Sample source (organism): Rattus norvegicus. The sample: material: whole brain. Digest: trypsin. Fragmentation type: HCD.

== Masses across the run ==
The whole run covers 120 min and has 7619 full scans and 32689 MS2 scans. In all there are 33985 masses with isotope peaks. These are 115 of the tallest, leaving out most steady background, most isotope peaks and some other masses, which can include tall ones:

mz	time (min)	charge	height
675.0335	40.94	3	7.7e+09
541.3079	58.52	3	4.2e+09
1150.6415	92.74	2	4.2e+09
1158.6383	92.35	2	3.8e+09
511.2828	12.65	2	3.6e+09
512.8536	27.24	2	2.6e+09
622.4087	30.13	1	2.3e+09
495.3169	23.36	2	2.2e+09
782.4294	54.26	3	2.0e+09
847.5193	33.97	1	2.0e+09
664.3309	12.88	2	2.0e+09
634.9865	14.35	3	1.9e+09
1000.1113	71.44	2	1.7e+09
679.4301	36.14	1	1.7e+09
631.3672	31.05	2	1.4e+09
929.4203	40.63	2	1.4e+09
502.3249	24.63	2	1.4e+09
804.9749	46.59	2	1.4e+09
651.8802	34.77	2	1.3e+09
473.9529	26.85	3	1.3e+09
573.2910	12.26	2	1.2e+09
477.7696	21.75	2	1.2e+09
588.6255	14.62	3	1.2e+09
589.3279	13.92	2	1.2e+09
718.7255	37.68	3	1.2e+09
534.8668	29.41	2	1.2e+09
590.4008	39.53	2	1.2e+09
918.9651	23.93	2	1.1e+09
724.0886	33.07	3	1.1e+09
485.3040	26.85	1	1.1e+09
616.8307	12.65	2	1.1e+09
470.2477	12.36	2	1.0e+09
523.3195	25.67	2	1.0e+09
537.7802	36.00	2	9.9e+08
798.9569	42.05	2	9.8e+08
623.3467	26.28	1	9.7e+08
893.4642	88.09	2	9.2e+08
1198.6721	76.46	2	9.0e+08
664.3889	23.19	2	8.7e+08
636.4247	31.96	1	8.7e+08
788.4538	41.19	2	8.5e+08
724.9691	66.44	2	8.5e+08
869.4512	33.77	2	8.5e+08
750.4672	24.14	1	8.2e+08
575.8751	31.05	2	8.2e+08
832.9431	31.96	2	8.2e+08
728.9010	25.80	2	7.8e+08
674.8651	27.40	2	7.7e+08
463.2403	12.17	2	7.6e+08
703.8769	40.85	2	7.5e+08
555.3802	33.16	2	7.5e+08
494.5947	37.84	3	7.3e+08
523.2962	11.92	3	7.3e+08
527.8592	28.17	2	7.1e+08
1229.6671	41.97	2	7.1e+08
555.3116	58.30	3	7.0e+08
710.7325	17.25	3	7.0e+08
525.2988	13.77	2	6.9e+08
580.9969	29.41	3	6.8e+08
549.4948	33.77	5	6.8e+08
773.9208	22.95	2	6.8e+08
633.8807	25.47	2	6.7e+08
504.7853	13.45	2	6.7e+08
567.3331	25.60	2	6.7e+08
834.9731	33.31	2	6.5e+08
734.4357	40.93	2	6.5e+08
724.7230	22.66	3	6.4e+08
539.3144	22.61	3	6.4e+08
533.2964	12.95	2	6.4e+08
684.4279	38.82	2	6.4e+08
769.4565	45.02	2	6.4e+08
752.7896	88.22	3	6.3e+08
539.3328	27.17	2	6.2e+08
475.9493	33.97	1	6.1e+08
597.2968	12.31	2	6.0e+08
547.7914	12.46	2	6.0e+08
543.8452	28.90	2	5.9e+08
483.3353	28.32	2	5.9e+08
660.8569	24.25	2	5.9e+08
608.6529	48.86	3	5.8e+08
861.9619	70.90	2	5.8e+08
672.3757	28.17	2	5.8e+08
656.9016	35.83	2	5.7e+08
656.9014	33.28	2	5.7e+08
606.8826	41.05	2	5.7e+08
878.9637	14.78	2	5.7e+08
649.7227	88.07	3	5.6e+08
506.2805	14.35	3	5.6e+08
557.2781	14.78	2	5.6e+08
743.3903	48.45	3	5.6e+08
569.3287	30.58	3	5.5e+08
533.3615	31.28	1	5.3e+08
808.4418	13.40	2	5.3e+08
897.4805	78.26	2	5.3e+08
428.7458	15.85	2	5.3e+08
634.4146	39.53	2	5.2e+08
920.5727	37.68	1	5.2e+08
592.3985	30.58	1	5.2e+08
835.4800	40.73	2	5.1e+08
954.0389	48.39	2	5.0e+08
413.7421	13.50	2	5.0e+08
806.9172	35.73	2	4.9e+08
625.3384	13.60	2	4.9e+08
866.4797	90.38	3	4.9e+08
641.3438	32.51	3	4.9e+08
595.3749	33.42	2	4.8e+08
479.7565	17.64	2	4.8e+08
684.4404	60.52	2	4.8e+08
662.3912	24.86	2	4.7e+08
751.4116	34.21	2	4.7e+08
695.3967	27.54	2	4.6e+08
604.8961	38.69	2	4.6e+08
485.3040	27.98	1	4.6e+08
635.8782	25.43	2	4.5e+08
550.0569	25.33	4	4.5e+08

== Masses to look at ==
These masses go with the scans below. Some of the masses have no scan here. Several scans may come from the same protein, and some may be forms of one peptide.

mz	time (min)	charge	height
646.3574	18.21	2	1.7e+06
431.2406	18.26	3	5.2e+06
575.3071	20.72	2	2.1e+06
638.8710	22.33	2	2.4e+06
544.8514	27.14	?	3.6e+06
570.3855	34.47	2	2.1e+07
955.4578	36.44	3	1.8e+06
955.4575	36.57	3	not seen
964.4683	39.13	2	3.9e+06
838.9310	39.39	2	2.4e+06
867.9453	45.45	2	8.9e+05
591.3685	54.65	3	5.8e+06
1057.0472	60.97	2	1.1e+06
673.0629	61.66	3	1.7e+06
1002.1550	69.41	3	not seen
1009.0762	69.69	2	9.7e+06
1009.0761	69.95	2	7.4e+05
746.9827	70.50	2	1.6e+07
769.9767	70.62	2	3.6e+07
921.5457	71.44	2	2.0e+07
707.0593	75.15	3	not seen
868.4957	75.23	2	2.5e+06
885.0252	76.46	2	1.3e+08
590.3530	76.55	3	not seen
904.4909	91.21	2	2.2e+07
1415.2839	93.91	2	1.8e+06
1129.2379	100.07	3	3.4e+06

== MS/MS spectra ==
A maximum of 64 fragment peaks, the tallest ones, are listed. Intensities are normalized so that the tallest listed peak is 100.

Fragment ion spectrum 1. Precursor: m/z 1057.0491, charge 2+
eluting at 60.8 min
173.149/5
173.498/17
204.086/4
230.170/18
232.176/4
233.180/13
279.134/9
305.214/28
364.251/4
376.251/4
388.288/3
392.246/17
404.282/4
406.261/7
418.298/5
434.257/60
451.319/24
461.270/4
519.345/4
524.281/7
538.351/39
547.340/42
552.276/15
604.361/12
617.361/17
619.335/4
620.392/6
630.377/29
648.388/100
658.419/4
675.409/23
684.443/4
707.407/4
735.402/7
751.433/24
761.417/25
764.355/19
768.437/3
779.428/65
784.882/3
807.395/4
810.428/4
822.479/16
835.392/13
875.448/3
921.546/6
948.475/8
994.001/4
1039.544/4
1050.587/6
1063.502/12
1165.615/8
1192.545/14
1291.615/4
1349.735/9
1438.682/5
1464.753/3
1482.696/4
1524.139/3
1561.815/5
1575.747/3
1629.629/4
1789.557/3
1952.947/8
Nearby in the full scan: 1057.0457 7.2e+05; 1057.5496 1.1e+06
What each peak is: y1 +K[+304.2071] (451.319), y2 +S (538.351), y3 +H (675.409), y4 +F (822.479), y5 +V (921.546), y6 +E (1050.587), y7 +D (1165.615), y9 +AI (1349.735), y10 +D (1464.753), y11 +P (1561.815), b1 +[+304.2071]-S (392.246), b2 +C[+57.0215] (552.276), b4 +PD (764.355), b5 +A (835.392), b6 +I (948.475), b7 +D (1063.502), b8 +E (1192.545), b9 +V (1291.615), b10 +F (1438.682), b11 +H (1575.747), a1 (364.251), a2 (524.281), a5 (807.395), whole tag (305.214)
Peptide call: [+304.2071]-SC[+57.0215]PDAIDEVFHSK[+304.2071] - secure

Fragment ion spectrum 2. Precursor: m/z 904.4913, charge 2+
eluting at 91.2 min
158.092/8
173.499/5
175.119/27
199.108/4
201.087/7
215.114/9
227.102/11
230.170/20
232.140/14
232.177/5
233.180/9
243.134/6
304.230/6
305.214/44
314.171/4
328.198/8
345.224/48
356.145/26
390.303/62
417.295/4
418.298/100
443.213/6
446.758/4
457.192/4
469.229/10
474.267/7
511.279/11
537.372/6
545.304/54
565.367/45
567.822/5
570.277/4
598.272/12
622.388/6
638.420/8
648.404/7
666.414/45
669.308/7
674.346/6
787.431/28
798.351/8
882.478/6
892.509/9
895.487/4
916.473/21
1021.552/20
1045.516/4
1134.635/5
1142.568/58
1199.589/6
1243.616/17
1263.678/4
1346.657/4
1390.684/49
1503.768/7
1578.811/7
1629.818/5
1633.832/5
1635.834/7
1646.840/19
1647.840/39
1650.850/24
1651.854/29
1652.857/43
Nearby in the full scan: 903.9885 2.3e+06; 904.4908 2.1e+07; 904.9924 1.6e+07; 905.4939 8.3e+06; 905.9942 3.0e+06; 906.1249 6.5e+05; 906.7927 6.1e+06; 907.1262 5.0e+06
What each peak is: y1 +R (175.119), y2 +G (232.140), y3 +I (345.224), y4 +E (474.267), y5 +A (545.304), y6 +E (674.346), y7 +L (787.431), y8 +E (916.473), y9 +E (1045.516), y10 +P (1142.568), y11 +T (1243.616), y12 +F (1390.684), b1 +[+304.2071]-I (418.298), b2 +F (565.367), b3 +T (666.414), b5 +PE (892.509), b6 +E (1021.552), b7 +L (1134.635), b8 +E (1263.678), y1-17 (158.092), y2-17 (215.114), y3-17 (328.198), b3-18 (648.404), a1 (390.303), a2 (537.372), a3 (638.420), precursor-18(2+) (895.487), int TP (199.108), int EA (201.087), int PE (227.102), int EL (243.134), int LEA (314.171), int PEE (356.145), int ELEA (443.213), int TPEE (457.192), int PEEL (469.229), int PEELE (598.272), int PEELEA (669.308), whole tag (305.214)
Peptide call: [+304.2071]-IFTPEELEAEIGR - secure

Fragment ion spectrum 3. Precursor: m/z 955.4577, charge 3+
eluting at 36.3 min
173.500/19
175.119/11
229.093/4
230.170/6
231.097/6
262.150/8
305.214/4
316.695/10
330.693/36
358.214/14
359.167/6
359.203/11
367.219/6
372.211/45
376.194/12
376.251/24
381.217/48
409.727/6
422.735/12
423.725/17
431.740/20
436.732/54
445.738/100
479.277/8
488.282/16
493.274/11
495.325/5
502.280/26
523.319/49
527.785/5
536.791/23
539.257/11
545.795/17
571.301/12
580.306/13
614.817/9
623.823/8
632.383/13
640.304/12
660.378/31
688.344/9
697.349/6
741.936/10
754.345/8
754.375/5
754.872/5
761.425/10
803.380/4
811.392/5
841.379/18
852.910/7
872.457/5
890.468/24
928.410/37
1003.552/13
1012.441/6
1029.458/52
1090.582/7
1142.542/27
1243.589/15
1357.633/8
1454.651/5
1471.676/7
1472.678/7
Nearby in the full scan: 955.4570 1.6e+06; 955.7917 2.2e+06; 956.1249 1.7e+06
What each peak is: y1 +R (175.119), y2 +S (262.150), y3 +N (376.194), y4 +Y (539.257), y5 +T (640.304), y6 +N (754.345), y7 +S (841.379), y8 +S (928.410), y9 +T (1029.458), y10 +L (1142.542), y11 +T (1243.589), y12 +N (1357.633), y13 +N (1471.676), b1 +[+304.2071]-A (376.251), b2 +F (523.319), b3 +H (660.378), b3(2+) (330.693), b4 +T (761.425), b4(2+) (381.217), b5 +E (890.468), b5(2+) (445.738), b6 +I (1003.552), b6(2+) (502.280), b7 +S (1090.582), b7(2+) (545.795), b10(2+) +SSE (697.349), b11(2+) +N (754.375), b12(2+) +N (811.392), y3-17 (359.167), y9-17 (1012.441), y13-17 (1454.651), b4-18(2+) (372.211), b5-18 (872.457), b5-18(2+) (436.732), b6-18(2+) (493.274), b7-18(2+) (536.791), b8-18(2+) (580.306), b9-18(2+) (623.823), b10-18(2+) (688.344), b13-18(2+) (852.910), a2 (495.325), a3 (632.383), int NN (229.093), int TE (231.097), whole tag (305.214), b11(2+) isotope (754.872), y13 isotope (1472.678)
Peptide call: [+304.2071]-AFHTEISSSENNTLTSSNTYNSR - secure

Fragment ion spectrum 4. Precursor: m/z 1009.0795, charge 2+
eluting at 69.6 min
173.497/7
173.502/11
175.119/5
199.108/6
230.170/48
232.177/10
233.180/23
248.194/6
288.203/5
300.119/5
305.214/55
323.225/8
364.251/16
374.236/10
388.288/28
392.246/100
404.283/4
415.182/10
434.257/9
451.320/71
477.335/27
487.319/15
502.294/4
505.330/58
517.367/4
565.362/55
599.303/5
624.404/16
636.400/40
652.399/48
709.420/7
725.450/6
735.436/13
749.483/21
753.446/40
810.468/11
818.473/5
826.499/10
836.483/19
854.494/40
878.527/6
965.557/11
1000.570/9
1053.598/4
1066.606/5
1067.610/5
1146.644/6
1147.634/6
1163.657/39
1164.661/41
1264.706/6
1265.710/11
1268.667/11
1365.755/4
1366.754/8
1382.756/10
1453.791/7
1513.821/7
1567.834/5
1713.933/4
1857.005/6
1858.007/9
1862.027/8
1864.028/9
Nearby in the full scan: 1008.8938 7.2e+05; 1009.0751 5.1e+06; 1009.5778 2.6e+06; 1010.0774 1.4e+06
What each peak is: y1 +K[+304.2071] (451.320), y2 +N (565.362), y3 +A (636.400), y4 +L (749.483), y5 +E (878.527), y6 +S (965.557), y7 +T (1066.606), y8 +P (1163.657), y9 +T (1264.706), y10 +T (1365.755), b1 +[+304.2071]-S (392.246), b2 +I (505.330), b3 +F (652.399), b4 +T (753.446), b5 +T (854.494), b9 (1268.667), b2-18 (487.319), b4-18 (735.436), b5-18 (836.483), a1 (364.251), a2 (477.335), a3 (624.404), a4 (725.450), a5 (826.499), precursor-17(2+) (1000.570), int TP (199.108), int PTSE (415.182), int PTSELA (599.303), whole tag (305.214), y7 isotope (1067.610), y8 isotope (1164.661)
Peptide call: [+304.2071]-SIFTTPTSELANK[+304.2071] - secure

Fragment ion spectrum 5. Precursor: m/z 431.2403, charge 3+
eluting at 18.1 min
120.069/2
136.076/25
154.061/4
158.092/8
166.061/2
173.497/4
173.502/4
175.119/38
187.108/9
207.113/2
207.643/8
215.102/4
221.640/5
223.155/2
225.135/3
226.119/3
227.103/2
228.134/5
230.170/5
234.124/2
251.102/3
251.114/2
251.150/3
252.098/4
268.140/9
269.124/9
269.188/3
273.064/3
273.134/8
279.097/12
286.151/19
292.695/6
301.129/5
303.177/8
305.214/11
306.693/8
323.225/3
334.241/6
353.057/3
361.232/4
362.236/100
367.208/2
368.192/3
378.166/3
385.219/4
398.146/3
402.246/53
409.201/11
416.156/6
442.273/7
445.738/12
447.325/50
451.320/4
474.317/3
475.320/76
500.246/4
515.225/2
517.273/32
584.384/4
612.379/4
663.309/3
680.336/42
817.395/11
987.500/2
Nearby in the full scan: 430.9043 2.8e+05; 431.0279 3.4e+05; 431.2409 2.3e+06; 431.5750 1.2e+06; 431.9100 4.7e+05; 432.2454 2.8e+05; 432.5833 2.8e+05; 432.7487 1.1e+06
What each peak is: y1 +R (175.119), y2 +Q (303.177), y3 +V (402.246), y4 +D (517.273), y5 +Y (680.336), y6 +H (817.395), y6(2+) (409.201), y6(3+) (273.134), b1 +[+304.2071]-G (362.236), b2 +L (475.320), b3 +H (612.379), b3(2+) (306.693), b5(2+) +YD (445.738), y1-17 (158.092), y2-17 (286.151), y3-17 (385.219), y4-17 (500.246), y5-17 (663.309), a1 (334.241), a2 (447.325), a3 (584.384), int DV-28 (187.108), int DV (215.102), int LH-28 (223.155), int VQ (228.134), int YD-28 (251.102), int LH (251.150), int YD (279.097), int HY (301.129), int YDV (378.166), int HYD (416.156), int HYDV (515.225), Y immonium (136.076), whole tag (305.214)
Peptide call: [+304.2071]-GLHYDVQR - secure

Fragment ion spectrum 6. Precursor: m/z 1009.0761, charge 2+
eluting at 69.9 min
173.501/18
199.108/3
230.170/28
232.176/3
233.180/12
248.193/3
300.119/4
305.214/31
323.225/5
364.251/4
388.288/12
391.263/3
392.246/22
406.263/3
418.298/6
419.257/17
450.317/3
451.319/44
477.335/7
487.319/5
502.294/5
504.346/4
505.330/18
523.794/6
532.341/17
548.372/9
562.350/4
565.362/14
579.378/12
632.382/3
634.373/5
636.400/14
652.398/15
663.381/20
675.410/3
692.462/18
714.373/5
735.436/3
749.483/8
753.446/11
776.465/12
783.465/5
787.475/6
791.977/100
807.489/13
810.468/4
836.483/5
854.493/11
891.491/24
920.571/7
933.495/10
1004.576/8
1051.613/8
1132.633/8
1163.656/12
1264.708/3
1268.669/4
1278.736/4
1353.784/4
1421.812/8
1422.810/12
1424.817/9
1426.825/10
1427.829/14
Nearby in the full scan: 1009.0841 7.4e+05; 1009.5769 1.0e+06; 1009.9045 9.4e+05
Same precursor as scan 4 and at about the same time. The peaks in common include scan 4's b5, b9, y1, y2, y3, y4, y8 and y9.
What each peak is: y1 +K[+304.2071] (451.319), y2 +N (565.362), y3 +A (636.400), y4 +L (749.483), y8 (1163.656), y9 +T (1264.708), b1 +[+304.2071]-S (392.246), b2 +I (505.330), b3 +F (652.398), b4 +T (753.446), b5 +T (854.493), b9 (1268.669), b2-18 (487.319), b4-18 (735.436), b5-18 (836.483), a1 (364.251), a2 (477.335), whole tag (305.214)
Peptide call: [+304.2071]-SIFTTPTSELANK[+304.2071] - secure

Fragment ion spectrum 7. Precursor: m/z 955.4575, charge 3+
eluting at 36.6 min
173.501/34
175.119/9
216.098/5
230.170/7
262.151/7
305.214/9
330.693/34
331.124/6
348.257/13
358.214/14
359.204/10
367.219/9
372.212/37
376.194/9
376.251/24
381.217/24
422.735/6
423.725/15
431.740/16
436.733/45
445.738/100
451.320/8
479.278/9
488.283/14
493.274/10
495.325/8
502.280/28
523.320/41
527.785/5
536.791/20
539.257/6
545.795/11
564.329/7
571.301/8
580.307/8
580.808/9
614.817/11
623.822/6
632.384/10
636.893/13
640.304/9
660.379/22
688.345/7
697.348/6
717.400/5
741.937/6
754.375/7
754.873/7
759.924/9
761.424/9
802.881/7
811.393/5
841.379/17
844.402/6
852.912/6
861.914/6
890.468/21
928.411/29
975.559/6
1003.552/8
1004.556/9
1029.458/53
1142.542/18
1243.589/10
The same precursor as scan 3 and at about the same time. Shared peaks include that scan's y3, y4, y5, y7, y8, y9, y10 and y11.
What each peak is: y1 +R (175.119), y2 +S (262.151), y3 +N (376.194), y4 +Y (539.257), y5 +T (640.304), y7 +SN (841.379), y8 +S (928.411), y9 +T (1029.458), y10 +L (1142.542), y11 +T (1243.589), b1 +[+304.2071]-A (376.251), b2 +F (523.320), b3 +H (660.379), b3(2+) (330.693), b4 +T (761.424), b4(2+) (381.217), b5 +E (890.468), b5(2+) (445.738), b6 +I (1003.552), b6(2+) (502.280), b7(2+) +S (545.795), b10(2+) +SSE (697.348), b11(2+) +N (754.375), b12(2+) +N (811.393), b13(2+) +T (861.914), b4-18(2+) (372.212), b5-18(2+) (436.733), b6-18(2+) (493.274), b7-18(2+) (536.791), b8-18(2+) (580.307), b9-18(2+) (623.822), b10-18(2+) (688.345), b12-17(2+) (802.881), b13-18(2+) (852.912), a1 (348.257), a2 (495.325), a3 (632.384), a6 (975.559), int NT (216.098), int SEN (331.124), whole tag (305.214), b8-18(2+) isotope (580.808), b11(2+) isotope (754.873), b6 isotope (1004.556)
Peptide call: [+304.2071]-AFHTEISSSENNTLTSSNTYNSR - secure

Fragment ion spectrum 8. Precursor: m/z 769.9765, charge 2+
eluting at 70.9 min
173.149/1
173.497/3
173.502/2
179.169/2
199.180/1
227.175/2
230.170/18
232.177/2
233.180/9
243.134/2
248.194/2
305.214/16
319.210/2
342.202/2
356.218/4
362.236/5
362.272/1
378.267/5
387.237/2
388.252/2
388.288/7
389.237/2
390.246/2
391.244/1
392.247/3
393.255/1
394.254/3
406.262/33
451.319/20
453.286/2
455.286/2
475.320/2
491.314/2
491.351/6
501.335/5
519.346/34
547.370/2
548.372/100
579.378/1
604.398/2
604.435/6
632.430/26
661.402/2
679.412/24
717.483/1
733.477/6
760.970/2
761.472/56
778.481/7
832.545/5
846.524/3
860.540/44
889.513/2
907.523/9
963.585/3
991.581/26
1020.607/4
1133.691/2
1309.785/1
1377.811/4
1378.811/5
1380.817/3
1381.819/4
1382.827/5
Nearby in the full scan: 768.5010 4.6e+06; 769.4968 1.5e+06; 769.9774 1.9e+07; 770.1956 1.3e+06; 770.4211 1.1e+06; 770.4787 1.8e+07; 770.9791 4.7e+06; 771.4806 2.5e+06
What each peak is: y1 +K[+304.2071] (451.319), y2 +P (548.372), y3 +M (679.412), y4 +V (778.481), y5 +E (907.523), y6 +I (1020.607), y7 +L (1133.691), b1 +[+304.2071]-T (406.262), b2 +L (519.346), b3 +I (632.430), b4 +E (761.472), b5 +V (860.540), b6 +M (991.581), y3-18 (661.402), y5-18 (889.513), b2-18 (501.335), a1 (378.267), a2 (491.351), a3 (604.435), a4 (733.477), a5 (832.545), a6 (963.585), precursor-18(2+) (760.970), int LI-28 (199.180), int LI (227.175), int IE (243.134), int IEV (342.202), int LIE (356.218), int LIEV (455.286), whole tag (305.214)
Peptide call: [+304.2071]-TLIEVMPK[+304.2071] - secure

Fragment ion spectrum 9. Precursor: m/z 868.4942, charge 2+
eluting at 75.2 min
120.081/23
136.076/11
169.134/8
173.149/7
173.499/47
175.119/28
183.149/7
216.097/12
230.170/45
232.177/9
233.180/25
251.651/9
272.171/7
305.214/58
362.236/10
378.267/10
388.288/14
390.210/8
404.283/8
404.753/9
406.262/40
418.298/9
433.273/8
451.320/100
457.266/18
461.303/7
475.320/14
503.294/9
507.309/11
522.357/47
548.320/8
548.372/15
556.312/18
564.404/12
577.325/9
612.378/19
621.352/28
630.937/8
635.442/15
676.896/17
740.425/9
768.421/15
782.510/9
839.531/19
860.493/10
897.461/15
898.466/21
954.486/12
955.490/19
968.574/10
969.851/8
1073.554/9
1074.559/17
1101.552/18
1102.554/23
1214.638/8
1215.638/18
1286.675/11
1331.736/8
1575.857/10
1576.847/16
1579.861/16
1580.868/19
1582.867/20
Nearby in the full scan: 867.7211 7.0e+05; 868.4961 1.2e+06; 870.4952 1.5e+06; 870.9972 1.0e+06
What each peak is: y1 +K[+304.2071] (451.320), y2 +A (522.357), y3 +L (635.442), y4 +F (782.510), y5 +G (839.531), y6 +E (968.574), b1 +[+304.2071]-T (406.262), b2 +T (507.309), b3 +N (621.352), b4 +F (768.421), b5 +E (897.461), b6 +G (954.486), b7 +F (1101.552), b8 +L (1214.638), a1 (378.267), a4 (740.425), a7 (1073.554), F immonium (120.081), whole tag (305.214), b7 isotope (1102.554)
Peptide call: [+304.2071]-TTNFEGFLAK[+304.2071] - secure

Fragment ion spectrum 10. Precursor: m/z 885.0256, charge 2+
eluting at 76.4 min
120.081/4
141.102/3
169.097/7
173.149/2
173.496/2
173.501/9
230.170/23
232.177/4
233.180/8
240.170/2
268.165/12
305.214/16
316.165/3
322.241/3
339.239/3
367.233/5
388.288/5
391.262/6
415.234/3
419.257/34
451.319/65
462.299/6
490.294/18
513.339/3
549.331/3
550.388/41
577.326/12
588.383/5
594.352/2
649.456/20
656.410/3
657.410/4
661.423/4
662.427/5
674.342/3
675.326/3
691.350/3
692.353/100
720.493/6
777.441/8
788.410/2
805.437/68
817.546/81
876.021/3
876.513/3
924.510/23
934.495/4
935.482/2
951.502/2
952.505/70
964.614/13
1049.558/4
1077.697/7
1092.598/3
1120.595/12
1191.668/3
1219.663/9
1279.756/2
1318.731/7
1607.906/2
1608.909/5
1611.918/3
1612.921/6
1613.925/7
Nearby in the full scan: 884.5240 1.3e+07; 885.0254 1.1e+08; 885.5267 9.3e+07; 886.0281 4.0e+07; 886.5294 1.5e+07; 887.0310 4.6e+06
What each peak is: y1 +K[+304.2071] (451.319), y2 +V (550.388), y3 +V (649.456), y4 +A (720.493), y5 +P (817.546), y6 +F (964.614), y7 +L (1077.697), y9 +SD (1279.756), b1 +[+304.2071]-N (419.257), b2 +A (490.294), b3 +S (577.326), b4 +D (692.353), b5 +L (805.437), b6 +F (952.505), b7 +P (1049.558), b8 +A (1120.595), b9 +V (1219.663), b10 +V (1318.731), b4-18 (674.342), b4-17 (675.326), b5-17 (788.410), b6-18 (934.495), b6-17 (935.482), a1 (391.262), a2 (462.299), a3 (549.331), a5 (777.441), a6 (924.510), a8 (1092.598), a9 (1191.668), precursor-18(2+) (876.021), precursor-17(2+) (876.513), int PA-28 (141.102), int PA (169.097), int PAV (268.165), int FPA (316.165), int PAVV (367.233), int FPAV (415.234), F immonium (120.081), whole tag (305.214)
Peptide call: [+304.2071]-NASDLFPAVVK[+304.2071] - secure

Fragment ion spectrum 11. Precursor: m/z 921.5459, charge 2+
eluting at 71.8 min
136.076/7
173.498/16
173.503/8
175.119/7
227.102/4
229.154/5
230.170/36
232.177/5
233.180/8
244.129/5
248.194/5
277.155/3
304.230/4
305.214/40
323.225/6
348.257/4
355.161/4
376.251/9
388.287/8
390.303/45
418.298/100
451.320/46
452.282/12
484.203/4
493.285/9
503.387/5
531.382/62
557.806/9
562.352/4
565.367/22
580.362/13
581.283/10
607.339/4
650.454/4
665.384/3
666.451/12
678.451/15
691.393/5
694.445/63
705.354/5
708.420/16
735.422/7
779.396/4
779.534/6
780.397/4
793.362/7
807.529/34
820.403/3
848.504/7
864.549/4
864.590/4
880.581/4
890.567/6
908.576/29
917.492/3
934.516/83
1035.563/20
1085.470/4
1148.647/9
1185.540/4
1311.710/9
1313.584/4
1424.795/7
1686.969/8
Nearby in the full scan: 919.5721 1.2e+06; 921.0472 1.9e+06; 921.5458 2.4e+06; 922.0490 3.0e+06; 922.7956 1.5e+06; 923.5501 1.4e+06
What each peak is: y1 +K[+304.2071] (451.320), y2 +E (580.362), y3 +Q (708.420), y5 +PE (934.516), y6 +T (1035.563), y7 +L (1148.647), y8 +Y (1311.710), y9 +L (1424.795), b1 +[+304.2071]-I (418.298), b2 +L (531.382), b3 +Y (694.445), b4 +L (807.529), b5 +T (908.576), y2-18 (562.352), y3-17 (691.393), y5-17 (917.492), b5-18 (890.567), a1 (390.303), a2 (503.387), a3 (666.451), a4 (779.534), a5 (880.581), int PE (227.102), int LY (277.155), int PEQ (355.161), int PEQE (484.203), Y immonium (136.076), whole tag (305.214)
Peptide call: [+304.2071]-ILYLTPEQEK[+304.2071] - secure

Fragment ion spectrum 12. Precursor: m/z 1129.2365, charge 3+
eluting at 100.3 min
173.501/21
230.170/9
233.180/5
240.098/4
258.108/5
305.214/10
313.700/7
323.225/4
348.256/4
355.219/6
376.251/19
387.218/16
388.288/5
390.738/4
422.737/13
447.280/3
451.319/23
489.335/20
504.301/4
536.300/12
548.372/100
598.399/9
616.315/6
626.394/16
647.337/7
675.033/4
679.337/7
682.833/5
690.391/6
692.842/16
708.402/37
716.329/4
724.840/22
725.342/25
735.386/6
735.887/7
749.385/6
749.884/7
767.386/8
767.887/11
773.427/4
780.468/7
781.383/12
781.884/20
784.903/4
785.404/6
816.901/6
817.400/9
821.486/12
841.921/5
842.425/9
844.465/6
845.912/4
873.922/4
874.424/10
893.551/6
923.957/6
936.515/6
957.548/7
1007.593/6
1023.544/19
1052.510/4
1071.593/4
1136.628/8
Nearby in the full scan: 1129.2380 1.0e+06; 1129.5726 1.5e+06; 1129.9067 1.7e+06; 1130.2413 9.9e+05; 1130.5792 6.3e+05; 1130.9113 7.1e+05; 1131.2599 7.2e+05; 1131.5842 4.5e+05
What each peak is: y1 +K[+304.2071] (451.319), y2 +P (548.372), y3 +C[+57.0215] (708.402), y4 +I (821.486), y5 +D (936.515), y6 +S (1023.544), y7 +I (1136.628), b1 +[+304.2071]-A (376.251), b2 +I (489.335), b3 +H (626.394), b3(2+) (313.700), b4 +M[+15.9949] (773.427), b4(2+) (387.218), b5 +A (844.465), b5(2+) (422.737), b6 +L (957.548), b7 +N (1071.593), b7(2+) (536.300), b8(2+) +C[+57.0215] (616.315), b10(2+) +C[+57.0215]G (724.840), b11(2+) +I (781.383), b12(2+) +A (816.901), b14(2+) +GG (873.922), y3-18 (690.391), b5-64 (780.468), b6-64 (893.551), b7-64 (1007.593), b10-17(2+) (716.329), a1 (348.256), a3 (598.399), int EQ-18 (240.098), int EQ (258.108), whole tag (305.214), b10(2+) isotope (725.342), b11(2+) isotope (781.884), b12(2+) isotope (817.400)
Peptide call: [+304.2071]-AIHM[+15.9949]ALNC[+57.0215]C[+57.0215]GIAGGVEQFISDIC[+57.0215]PK[+304.2071] - secure

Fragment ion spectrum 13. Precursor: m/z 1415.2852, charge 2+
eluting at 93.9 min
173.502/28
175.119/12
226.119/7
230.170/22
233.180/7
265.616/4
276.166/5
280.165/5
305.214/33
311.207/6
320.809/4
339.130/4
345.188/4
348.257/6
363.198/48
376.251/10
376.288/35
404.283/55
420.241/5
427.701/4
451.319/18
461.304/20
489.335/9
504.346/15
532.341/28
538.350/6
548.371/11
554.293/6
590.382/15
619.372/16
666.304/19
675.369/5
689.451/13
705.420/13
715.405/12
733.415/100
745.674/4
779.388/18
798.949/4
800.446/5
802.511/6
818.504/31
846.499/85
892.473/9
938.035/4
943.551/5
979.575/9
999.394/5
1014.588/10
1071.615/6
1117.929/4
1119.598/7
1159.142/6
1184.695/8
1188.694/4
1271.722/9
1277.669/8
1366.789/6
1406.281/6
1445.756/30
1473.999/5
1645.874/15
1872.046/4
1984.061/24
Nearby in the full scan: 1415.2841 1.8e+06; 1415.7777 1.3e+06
What each peak is: y1 +R (175.119), y2 +T (276.166), y3 +S (363.198), y6 +STD (666.304), y7 +L (779.388), y8 +L (892.473), y10 +NL (1119.598), y12 +SA (1277.669), y14 +PA (1445.756), y16 +SL (1645.874), y20 (1984.061), b1 +[+304.2071]-V (404.283), b2 +G (461.304), b3 +A (532.341), b4 +S (619.372), b5 +N (733.415), b6 +L (846.499), b7 +P (943.551), b8 +A (1014.588), b9 +G (1071.615), b10 +I (1184.695), b11 +S (1271.722), y3-18 (345.188), b5-18 (715.405), b12-18 (1366.789), a1 (376.288), a3 (504.346), a5 (705.420), a6 (818.504), precursor-18(2+) (1406.281), int PAG (226.119), int PASANL (554.293), whole tag (305.214)
Peptide call: [+304.2071]-VGASNLPAGISLPASANLLLSTDSTR - secure

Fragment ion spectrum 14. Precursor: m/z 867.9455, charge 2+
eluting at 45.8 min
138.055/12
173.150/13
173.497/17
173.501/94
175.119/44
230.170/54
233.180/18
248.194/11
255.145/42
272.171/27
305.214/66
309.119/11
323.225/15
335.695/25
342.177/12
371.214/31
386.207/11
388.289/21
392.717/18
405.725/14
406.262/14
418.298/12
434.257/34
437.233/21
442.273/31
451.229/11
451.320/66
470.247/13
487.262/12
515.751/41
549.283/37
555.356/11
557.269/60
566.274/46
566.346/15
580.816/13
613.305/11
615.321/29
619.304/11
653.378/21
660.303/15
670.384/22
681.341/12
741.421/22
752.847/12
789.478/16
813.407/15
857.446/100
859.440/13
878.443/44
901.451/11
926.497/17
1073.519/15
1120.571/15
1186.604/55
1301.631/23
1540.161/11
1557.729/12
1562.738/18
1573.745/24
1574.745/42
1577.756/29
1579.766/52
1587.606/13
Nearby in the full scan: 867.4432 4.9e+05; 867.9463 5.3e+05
What each peak is: y1 +R (175.119), y2 +P (272.171), y5 +AGS (487.262), y6 +Q (615.321), y8 +LE (857.446), y10 +TD (1073.519), y11 +L (1186.604), y12 +D (1301.631), b1 +[+304.2071]-E (434.257), b2 +D (549.283), b5 +LTD (878.443), b7 +LE (1120.571), y2-17 (255.145), y3-17 (342.177), a1 (406.262), whole tag (305.214)
Peptide call: [+304.2071]-EDLTDLEQAGSPR - secure

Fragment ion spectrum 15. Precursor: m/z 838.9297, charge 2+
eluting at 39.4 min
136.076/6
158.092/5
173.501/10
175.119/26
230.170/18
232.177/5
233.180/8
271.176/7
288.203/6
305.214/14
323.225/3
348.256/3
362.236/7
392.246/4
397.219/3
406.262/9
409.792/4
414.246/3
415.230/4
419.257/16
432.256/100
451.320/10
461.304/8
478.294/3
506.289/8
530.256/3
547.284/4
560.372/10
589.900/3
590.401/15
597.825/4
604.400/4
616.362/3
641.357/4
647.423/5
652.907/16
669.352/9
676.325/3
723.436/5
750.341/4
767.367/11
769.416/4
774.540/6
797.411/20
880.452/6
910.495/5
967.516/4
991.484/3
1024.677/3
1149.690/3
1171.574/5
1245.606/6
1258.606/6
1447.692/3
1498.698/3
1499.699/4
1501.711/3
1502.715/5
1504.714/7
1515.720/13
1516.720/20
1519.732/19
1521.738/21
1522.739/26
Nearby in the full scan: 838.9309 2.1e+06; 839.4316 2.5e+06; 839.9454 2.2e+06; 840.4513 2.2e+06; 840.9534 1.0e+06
What each peak is: y1 +R (175.119), y2 +L (288.203), y4 +GS (432.256), y5 +D (547.284), y7 +GY (767.367), y8 +I (880.452), y10 +YQ (1171.574), y11 +S (1258.606), b1 +[+304.2071]-N (419.257), b2 +S (506.289), b3 +Y (669.352), b4 +Q (797.411), b5 +I (910.495), b6 +G (967.516), b8 +YD (1245.606), y1-17 (158.092), y2-17 (271.176), y4-18 (414.246), y4-17 (415.230), y5-17 (530.256), y7-17 (750.341), y9-17 (991.484), a2 (478.294), a3 (641.357), a4 (769.416), Y immonium (136.076), whole tag (305.214)
Peptide call: [+304.2071]-NSYQIGYDGSLR - secure

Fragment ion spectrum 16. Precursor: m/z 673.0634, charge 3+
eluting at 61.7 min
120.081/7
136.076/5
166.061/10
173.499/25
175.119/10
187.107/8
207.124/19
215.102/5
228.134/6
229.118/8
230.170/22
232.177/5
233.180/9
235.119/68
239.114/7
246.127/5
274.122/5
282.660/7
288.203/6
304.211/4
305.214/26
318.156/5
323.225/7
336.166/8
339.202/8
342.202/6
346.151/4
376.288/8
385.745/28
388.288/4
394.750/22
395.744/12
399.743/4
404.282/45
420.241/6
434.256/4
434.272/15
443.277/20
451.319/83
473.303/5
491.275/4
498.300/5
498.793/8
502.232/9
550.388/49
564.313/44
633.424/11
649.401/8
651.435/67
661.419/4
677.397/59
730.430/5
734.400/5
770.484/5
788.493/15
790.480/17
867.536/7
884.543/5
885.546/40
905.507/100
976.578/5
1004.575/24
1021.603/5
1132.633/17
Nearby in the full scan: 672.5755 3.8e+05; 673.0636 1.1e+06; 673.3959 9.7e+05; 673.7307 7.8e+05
What each peak is: y1 +K[+304.2071] (451.319), y2 +V (550.388), y3 +T (651.435), y4 +H (788.493), y4(2+) (394.750), y5 +P (885.546), y5(2+) (443.277), b1 +[+304.2071]-V (404.282), b2 +C[+57.0215] (564.313), b3 +L (677.397), b4 +L (790.480), b5 +D (905.507), b6 +V (1004.575), b7 +Q (1132.633), b10(2+) +PHT (734.400), y3-18 (633.424), y4-18 (770.484), y4-18(2+) (385.745), y5-18 (867.536), y5-18(2+) (434.272), y6-18(2+) (498.300), y6-17(2+) (498.793), a1 (376.288), a3 (649.401), a6 (976.578), int DV-28 (187.107), int PH-28 (207.124), int DV (215.102), int VQ (228.134), int LD (229.118), int PH (235.119), int HT (239.114), int C[+57.0215]L-28 (246.127), int C[+57.0215]L (274.122), int PHT-18 (318.156), int PHT (336.166), int LLD (342.202), int C[+57.0215]LLD (502.232), whole tag (305.214)
Peptide call: [+304.2071]-VC[+57.0215]LLDVQPHTVK[+304.2071] - secure

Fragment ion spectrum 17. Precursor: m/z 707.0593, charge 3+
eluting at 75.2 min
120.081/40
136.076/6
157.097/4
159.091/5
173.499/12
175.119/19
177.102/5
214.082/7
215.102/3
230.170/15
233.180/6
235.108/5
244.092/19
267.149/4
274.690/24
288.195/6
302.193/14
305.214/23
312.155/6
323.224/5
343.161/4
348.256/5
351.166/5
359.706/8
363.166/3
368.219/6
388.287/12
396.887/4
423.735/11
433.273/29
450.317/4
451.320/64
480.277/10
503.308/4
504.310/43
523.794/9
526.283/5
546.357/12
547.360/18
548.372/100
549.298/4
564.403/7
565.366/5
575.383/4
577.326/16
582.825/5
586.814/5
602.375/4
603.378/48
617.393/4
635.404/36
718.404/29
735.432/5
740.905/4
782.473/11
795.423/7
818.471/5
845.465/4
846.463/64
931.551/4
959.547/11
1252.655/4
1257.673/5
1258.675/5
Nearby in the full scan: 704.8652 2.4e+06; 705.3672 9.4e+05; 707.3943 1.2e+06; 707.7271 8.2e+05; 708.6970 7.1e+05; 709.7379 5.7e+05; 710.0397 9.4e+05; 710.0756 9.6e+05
What each peak is: y1 +K[+304.2071] (451.320), y2 +P (548.372), y2(2+) (274.690), y3 +S (635.404), y4 +F (782.473), b1 +[+304.2071]-Q (433.273), b2 +A (504.310), b3 +V (603.378), b4 +D (718.404), b5 +Q (846.463), b6 +I (959.547), y3-18 (617.393), a3 (575.383), a5 (818.471), a6 (931.551), int VD (215.102), int FS (235.108), int DQ (244.092), int VDQ (343.161), F immonium (120.081), whole tag (305.214)
Peptide call: [+304.2071]-QAVDQISSGFFSPK[+304.2071] - secure

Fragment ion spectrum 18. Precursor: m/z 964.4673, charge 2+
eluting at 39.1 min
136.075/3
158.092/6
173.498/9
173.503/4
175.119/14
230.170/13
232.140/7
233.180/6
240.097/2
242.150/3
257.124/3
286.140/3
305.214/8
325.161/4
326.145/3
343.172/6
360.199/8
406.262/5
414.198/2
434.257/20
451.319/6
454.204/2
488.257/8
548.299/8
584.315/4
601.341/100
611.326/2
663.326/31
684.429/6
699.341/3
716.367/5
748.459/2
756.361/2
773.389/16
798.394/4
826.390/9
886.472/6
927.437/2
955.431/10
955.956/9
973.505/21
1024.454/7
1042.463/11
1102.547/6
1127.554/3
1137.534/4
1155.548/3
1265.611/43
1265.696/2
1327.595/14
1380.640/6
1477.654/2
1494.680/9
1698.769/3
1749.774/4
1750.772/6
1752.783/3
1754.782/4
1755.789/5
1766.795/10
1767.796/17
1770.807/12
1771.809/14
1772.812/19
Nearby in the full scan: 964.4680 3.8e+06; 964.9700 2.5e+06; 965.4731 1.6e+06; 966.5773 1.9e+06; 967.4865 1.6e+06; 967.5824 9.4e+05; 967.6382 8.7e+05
What each peak is: y1 +R (175.119), y2 +G (232.140), y3 +Q (360.199), y4 +Q (488.257), y5 +L (601.341), y6 +D (716.367), y7 +G (773.389), y8 +I (886.472), y9 +S (973.505), y10 +E (1102.547), y11 +Y (1265.611), y12 +D (1380.640), y13 +N (1494.680), b1 +[+304.2071]-E (434.257), b2 +N (548.299), b3 +D (663.326), b4 +Y (826.390), b5 +E (955.431), b6 +S (1042.463), b7 +I (1155.548), b9 +GD (1327.595), y1-17 (158.092), y3-17 (343.172), y5-17 (584.315), y6-17 (699.341), y7-17 (756.361), y13-17 (1477.654), b6-18 (1024.454), b7-18 (1137.534), a1 (406.262), a4 (798.394), a5 (927.437), a7 (1127.554), precursor-17(2+) (955.956), int LQ (242.150), int QQ (257.124), int IGD (286.140), int GDLQ (414.198), Y immonium (136.075), whole tag (305.214)
Peptide call: [+304.2071]-ENDYESIGDLQQGR - secure

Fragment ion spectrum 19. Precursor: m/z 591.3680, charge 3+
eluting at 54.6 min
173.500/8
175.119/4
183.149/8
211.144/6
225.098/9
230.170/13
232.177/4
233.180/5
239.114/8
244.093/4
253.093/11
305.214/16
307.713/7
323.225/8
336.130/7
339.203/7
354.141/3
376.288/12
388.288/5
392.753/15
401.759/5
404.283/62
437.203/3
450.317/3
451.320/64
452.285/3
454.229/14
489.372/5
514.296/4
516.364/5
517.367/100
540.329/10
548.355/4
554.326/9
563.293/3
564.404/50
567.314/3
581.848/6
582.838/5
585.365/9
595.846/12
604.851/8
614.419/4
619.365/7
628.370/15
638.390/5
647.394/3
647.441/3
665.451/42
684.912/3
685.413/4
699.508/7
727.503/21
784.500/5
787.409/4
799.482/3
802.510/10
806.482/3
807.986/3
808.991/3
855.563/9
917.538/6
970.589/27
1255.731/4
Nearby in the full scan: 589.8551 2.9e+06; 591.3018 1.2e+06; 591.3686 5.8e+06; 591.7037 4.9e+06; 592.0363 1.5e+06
What each peak is: y1 +K[+304.2071] (451.320), y2 +L (564.404), y3 +T (665.451), b1 +[+304.2071]-F (452.285), b7(2+) (554.326), b8(2+) +T (604.851), y3-18 (647.441), b8-18(2+) (595.846), precursor-18(3+) (585.365), whole tag (305.214)
Peptide call: [+304.2071]-FAVTRDLTLK[+304.2071] - outside chance or [+304.2071]-VIPLTTFTSGK[+304.2071] - outside chance

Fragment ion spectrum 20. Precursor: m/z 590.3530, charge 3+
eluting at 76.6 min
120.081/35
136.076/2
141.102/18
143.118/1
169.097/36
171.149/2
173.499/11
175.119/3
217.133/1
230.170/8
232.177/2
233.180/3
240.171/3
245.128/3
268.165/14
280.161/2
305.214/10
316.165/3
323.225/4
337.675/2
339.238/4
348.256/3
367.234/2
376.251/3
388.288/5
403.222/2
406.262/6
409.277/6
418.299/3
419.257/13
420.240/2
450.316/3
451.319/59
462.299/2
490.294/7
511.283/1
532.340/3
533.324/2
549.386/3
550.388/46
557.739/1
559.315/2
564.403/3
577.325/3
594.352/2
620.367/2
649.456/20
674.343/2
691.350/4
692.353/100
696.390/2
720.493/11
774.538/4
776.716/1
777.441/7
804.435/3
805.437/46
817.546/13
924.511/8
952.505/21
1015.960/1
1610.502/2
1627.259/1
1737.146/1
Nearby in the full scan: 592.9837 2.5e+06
Same neutral mass as scan 10, in a different charge state and at about the same time. Shared peaks include that scan's b4, b5, b6, y1, y2, y3, y4 and y5.
What each peak is: y1 +K[+304.2071] (451.319), y2 +V (550.388), y3 +V (649.456), y4 +A (720.493), y5 +P (817.546), y5(2+) (409.277), b1 +[+304.2071]-N (419.257), b2 +A (490.294), b3 +S (577.325), b4 +D (692.353), b5 +L (805.437), b6 +F (952.505), b3-18 (559.315), b4-18 (674.343), a2 (462.299), a5 (777.441), a6 (924.511), int PA-28 (141.102), int PA (169.097), int FP-28 (217.133), int FP (245.128), int PAV (268.165), int FPA (316.165), int PAVV (367.234), F immonium (120.081), whole tag (305.214)
Peptide call: [+304.2071]-NASDLFPAVVK[+304.2071] - secure

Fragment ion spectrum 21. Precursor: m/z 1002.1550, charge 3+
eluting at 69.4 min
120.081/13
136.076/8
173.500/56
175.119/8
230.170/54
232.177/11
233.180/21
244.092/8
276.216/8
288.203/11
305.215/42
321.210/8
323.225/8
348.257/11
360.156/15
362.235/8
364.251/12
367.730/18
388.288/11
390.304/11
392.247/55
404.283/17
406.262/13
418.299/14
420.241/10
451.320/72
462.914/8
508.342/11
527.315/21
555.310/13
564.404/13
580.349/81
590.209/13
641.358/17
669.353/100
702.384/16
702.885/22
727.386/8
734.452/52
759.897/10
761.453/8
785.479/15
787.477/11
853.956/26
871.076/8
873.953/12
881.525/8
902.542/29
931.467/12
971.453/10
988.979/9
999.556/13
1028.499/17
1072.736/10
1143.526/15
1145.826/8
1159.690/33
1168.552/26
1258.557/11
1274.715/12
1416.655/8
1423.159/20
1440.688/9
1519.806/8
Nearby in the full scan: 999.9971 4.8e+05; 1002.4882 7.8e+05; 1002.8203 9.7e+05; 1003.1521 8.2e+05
What each peak is: y1 +K[+304.2071] (451.320), y3 +PW (734.452), y3(2+) (367.730), y5 +PA (902.542), y7 +TR (1159.690), y7(2+) (580.349), y8 +D (1274.715), y9(2+) +E (702.384), y10(2+) +D (759.897), y12(2+) +VE (873.953), y13(2+) +D (931.467), y14(2+) +D (988.979), y17(2+) +PFD (1168.552), b1 +[+304.2071]-S (392.247), b2 +Y (555.310), b3 +N (669.353), b6 +PFD (1028.499), b7 +D (1143.526), b8 +D (1258.557), y4-18 (787.477), a1 (364.251), a2 (527.315), a3 (641.358), int PFD (360.156), int PFDDD (590.209), F immonium (120.081), Y immonium (136.076), whole tag (305.215), y9(2+) isotope (702.885)
Peptide call: [+304.2071]-SYNPFDDDVEDEDTRPAPWK[+304.2071] - secure

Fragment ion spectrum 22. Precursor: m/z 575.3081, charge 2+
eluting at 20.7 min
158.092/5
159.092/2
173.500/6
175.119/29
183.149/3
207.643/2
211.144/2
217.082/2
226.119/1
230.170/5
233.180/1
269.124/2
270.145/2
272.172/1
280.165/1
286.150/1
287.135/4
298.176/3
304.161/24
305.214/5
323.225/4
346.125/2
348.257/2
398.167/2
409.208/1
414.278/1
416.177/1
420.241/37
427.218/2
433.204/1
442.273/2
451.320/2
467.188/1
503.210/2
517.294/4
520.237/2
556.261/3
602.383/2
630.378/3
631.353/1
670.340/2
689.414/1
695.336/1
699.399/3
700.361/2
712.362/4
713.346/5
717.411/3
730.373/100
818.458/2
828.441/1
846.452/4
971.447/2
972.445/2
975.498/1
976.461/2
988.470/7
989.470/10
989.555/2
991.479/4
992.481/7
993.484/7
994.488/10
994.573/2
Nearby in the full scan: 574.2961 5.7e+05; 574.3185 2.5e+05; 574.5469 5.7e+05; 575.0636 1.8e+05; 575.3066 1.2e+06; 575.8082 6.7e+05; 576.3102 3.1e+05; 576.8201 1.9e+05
What each peak is: y1 +R (175.119), y2 +E (304.161), y3 +E (433.204), y4 +S (520.237), y6 +PL (730.373), b1 +[+304.2071]-D (420.241), b2 +P (517.294), b3 +L (630.378), b4 +S (717.411), b5 +E (846.452), b6 +E (975.498), y1-17 (158.092), y2-18 (286.150), y2-17 (287.135), y3-17 (416.177), y4-17 (503.210), y6-18 (712.362), y6-17 (713.346), b4-18 (699.399), b5-18 (828.441), a3 (602.383), a4 (689.414), a5 (818.458), int PL-28 (183.149), int PL (211.144), int SE (217.082), int PLS-18 (280.165), int PLS (298.176), int SEE (346.125), int PLSE (427.218), int PLSEE (556.261), whole tag (305.214)
Peptide call: [+304.2071]-DPLSEER - secure

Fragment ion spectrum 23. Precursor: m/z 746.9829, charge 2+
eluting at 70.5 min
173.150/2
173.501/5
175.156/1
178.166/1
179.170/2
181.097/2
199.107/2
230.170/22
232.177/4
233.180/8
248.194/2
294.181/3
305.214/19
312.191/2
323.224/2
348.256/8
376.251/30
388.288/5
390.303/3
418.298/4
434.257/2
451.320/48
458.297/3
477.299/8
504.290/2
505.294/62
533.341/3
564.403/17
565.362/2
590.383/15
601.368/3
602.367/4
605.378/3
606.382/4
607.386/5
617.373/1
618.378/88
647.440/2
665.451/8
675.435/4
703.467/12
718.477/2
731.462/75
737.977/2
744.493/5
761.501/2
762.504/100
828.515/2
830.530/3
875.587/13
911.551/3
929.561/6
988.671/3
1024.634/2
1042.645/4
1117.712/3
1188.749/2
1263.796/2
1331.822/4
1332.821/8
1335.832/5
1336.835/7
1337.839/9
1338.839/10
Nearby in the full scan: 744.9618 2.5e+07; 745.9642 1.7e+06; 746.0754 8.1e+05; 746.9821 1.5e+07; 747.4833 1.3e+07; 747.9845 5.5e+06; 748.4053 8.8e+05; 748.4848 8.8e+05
What each peak is: y1 +K[+304.2071] (451.320), y2 +I (564.403), y3 +T (665.451), y4 +P (762.504), y5 +L (875.587), y6 +L (988.671), y7 +E (1117.712), b1 +[+304.2071]-A (376.251), b2 +E (505.294), b3 +L (618.378), b4 +L (731.462), b5 +P (828.515), b6 +T (929.561), b7 +I (1042.645), y3-18 (647.440), y4-18 (744.493), b6-18 (911.551), b7-18 (1024.634), a1 (348.256), a2 (477.299), a3 (590.383), a4 (703.467), precursor-18(2+) (737.977), int PT-18 (181.097), int PT (199.107), int LPT-18 (294.181), int LPT (312.191), whole tag (305.214)
Peptide call: [+304.2071]-AELLPTIK[+304.2071] - secure

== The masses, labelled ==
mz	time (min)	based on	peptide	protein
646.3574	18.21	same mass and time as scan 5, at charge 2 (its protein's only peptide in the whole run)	[+304.2071]-GLHYDVQR	Nt5dc3 (rests on one peptide)
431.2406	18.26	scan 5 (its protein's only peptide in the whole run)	[+304.2071]-GLHYDVQR	Nt5dc3 (rests on one peptide)
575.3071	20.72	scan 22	[+304.2071]-DPLSEER	Ppip5k1
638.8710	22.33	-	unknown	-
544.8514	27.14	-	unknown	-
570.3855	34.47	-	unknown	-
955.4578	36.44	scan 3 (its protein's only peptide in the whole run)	[+304.2071]-AFHTEISSSENNTLTSSNTYNSR	Igsf11 (rests on one peptide)
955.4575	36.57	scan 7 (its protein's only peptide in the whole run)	[+304.2071]-AFHTEISSSENNTLTSSNTYNSR	Igsf11 (rests on one peptide)
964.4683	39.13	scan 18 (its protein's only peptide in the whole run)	[+304.2071]-ENDYESIGDLQQGR	Pag1 (rests on one peptide)
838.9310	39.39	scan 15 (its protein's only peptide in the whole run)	[+304.2071]-NSYQIGYDGSLR	Tenm3 (rests on one peptide)
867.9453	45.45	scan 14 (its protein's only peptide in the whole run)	[+304.2071]-EDLTDLEQAGSPR	Gbf1 (rests on one peptide)
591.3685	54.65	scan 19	[+304.2071]-FAVTRDLTLK[+304.2071] (only a guess)	-
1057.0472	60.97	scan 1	[+304.2071]-SC[+57.0215]PDAIDEVFHSK[+304.2071]	Cd9
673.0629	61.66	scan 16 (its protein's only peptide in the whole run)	[+304.2071]-VC[+57.0215]LLDVQPHTVK[+304.2071]	Mpp7 (rests on one peptide)
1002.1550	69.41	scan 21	[+304.2071]-SYNPFDDDVEDEDTRPAPWK[+304.2071]	Snap29
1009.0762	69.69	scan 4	[+304.2071]-SIFTTPTSELANK[+304.2071]	Ranbp2
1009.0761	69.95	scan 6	[+304.2071]-SIFTTPTSELANK[+304.2071]	Ranbp2
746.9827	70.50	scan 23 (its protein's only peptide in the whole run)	[+304.2071]-AELLPTIK[+304.2071]	Pgap1 (rests on one peptide)
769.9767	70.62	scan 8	[+304.2071]-TLIEVMPK[+304.2071]	Cyfip2
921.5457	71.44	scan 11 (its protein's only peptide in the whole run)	[+304.2071]-ILYLTPEQEK[+304.2071]	Etf1 (rests on one peptide)
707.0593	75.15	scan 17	[+304.2071]-QAVDQISSGFFSPK[+304.2071]	Pygb
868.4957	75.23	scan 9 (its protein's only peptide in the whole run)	[+304.2071]-TTNFEGFLAK[+304.2071]	Vps53 (rests on one peptide)
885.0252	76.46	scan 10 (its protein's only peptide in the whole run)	[+304.2071]-NASDLFPAVVK[+304.2071]	Ap3b2 (rests on one peptide)
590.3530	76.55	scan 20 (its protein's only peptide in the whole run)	[+304.2071]-NASDLFPAVVK[+304.2071]	Ap3b2 (rests on one peptide)
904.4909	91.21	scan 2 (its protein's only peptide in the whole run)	[+304.2071]-IFTPEELEAEIGR	Hspa13 (rests on one peptide)
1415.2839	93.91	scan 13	[+304.2071]-VGASNLPAGISLPASANLLLSTDSTR	Slc3a2
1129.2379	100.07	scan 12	[+304.2071]-AIHM[+15.9949]ALNC[+57.0215]C[+57.0215]GIAGGVEQFISDIC[+57.0215]PK[+304.2071]	Cd9

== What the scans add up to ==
- Scans 1 and 12: 2 peptides of CD9 antigen (Cd9, P40241). These scans cover residues 143-167 and 178-190 of its 226 residues.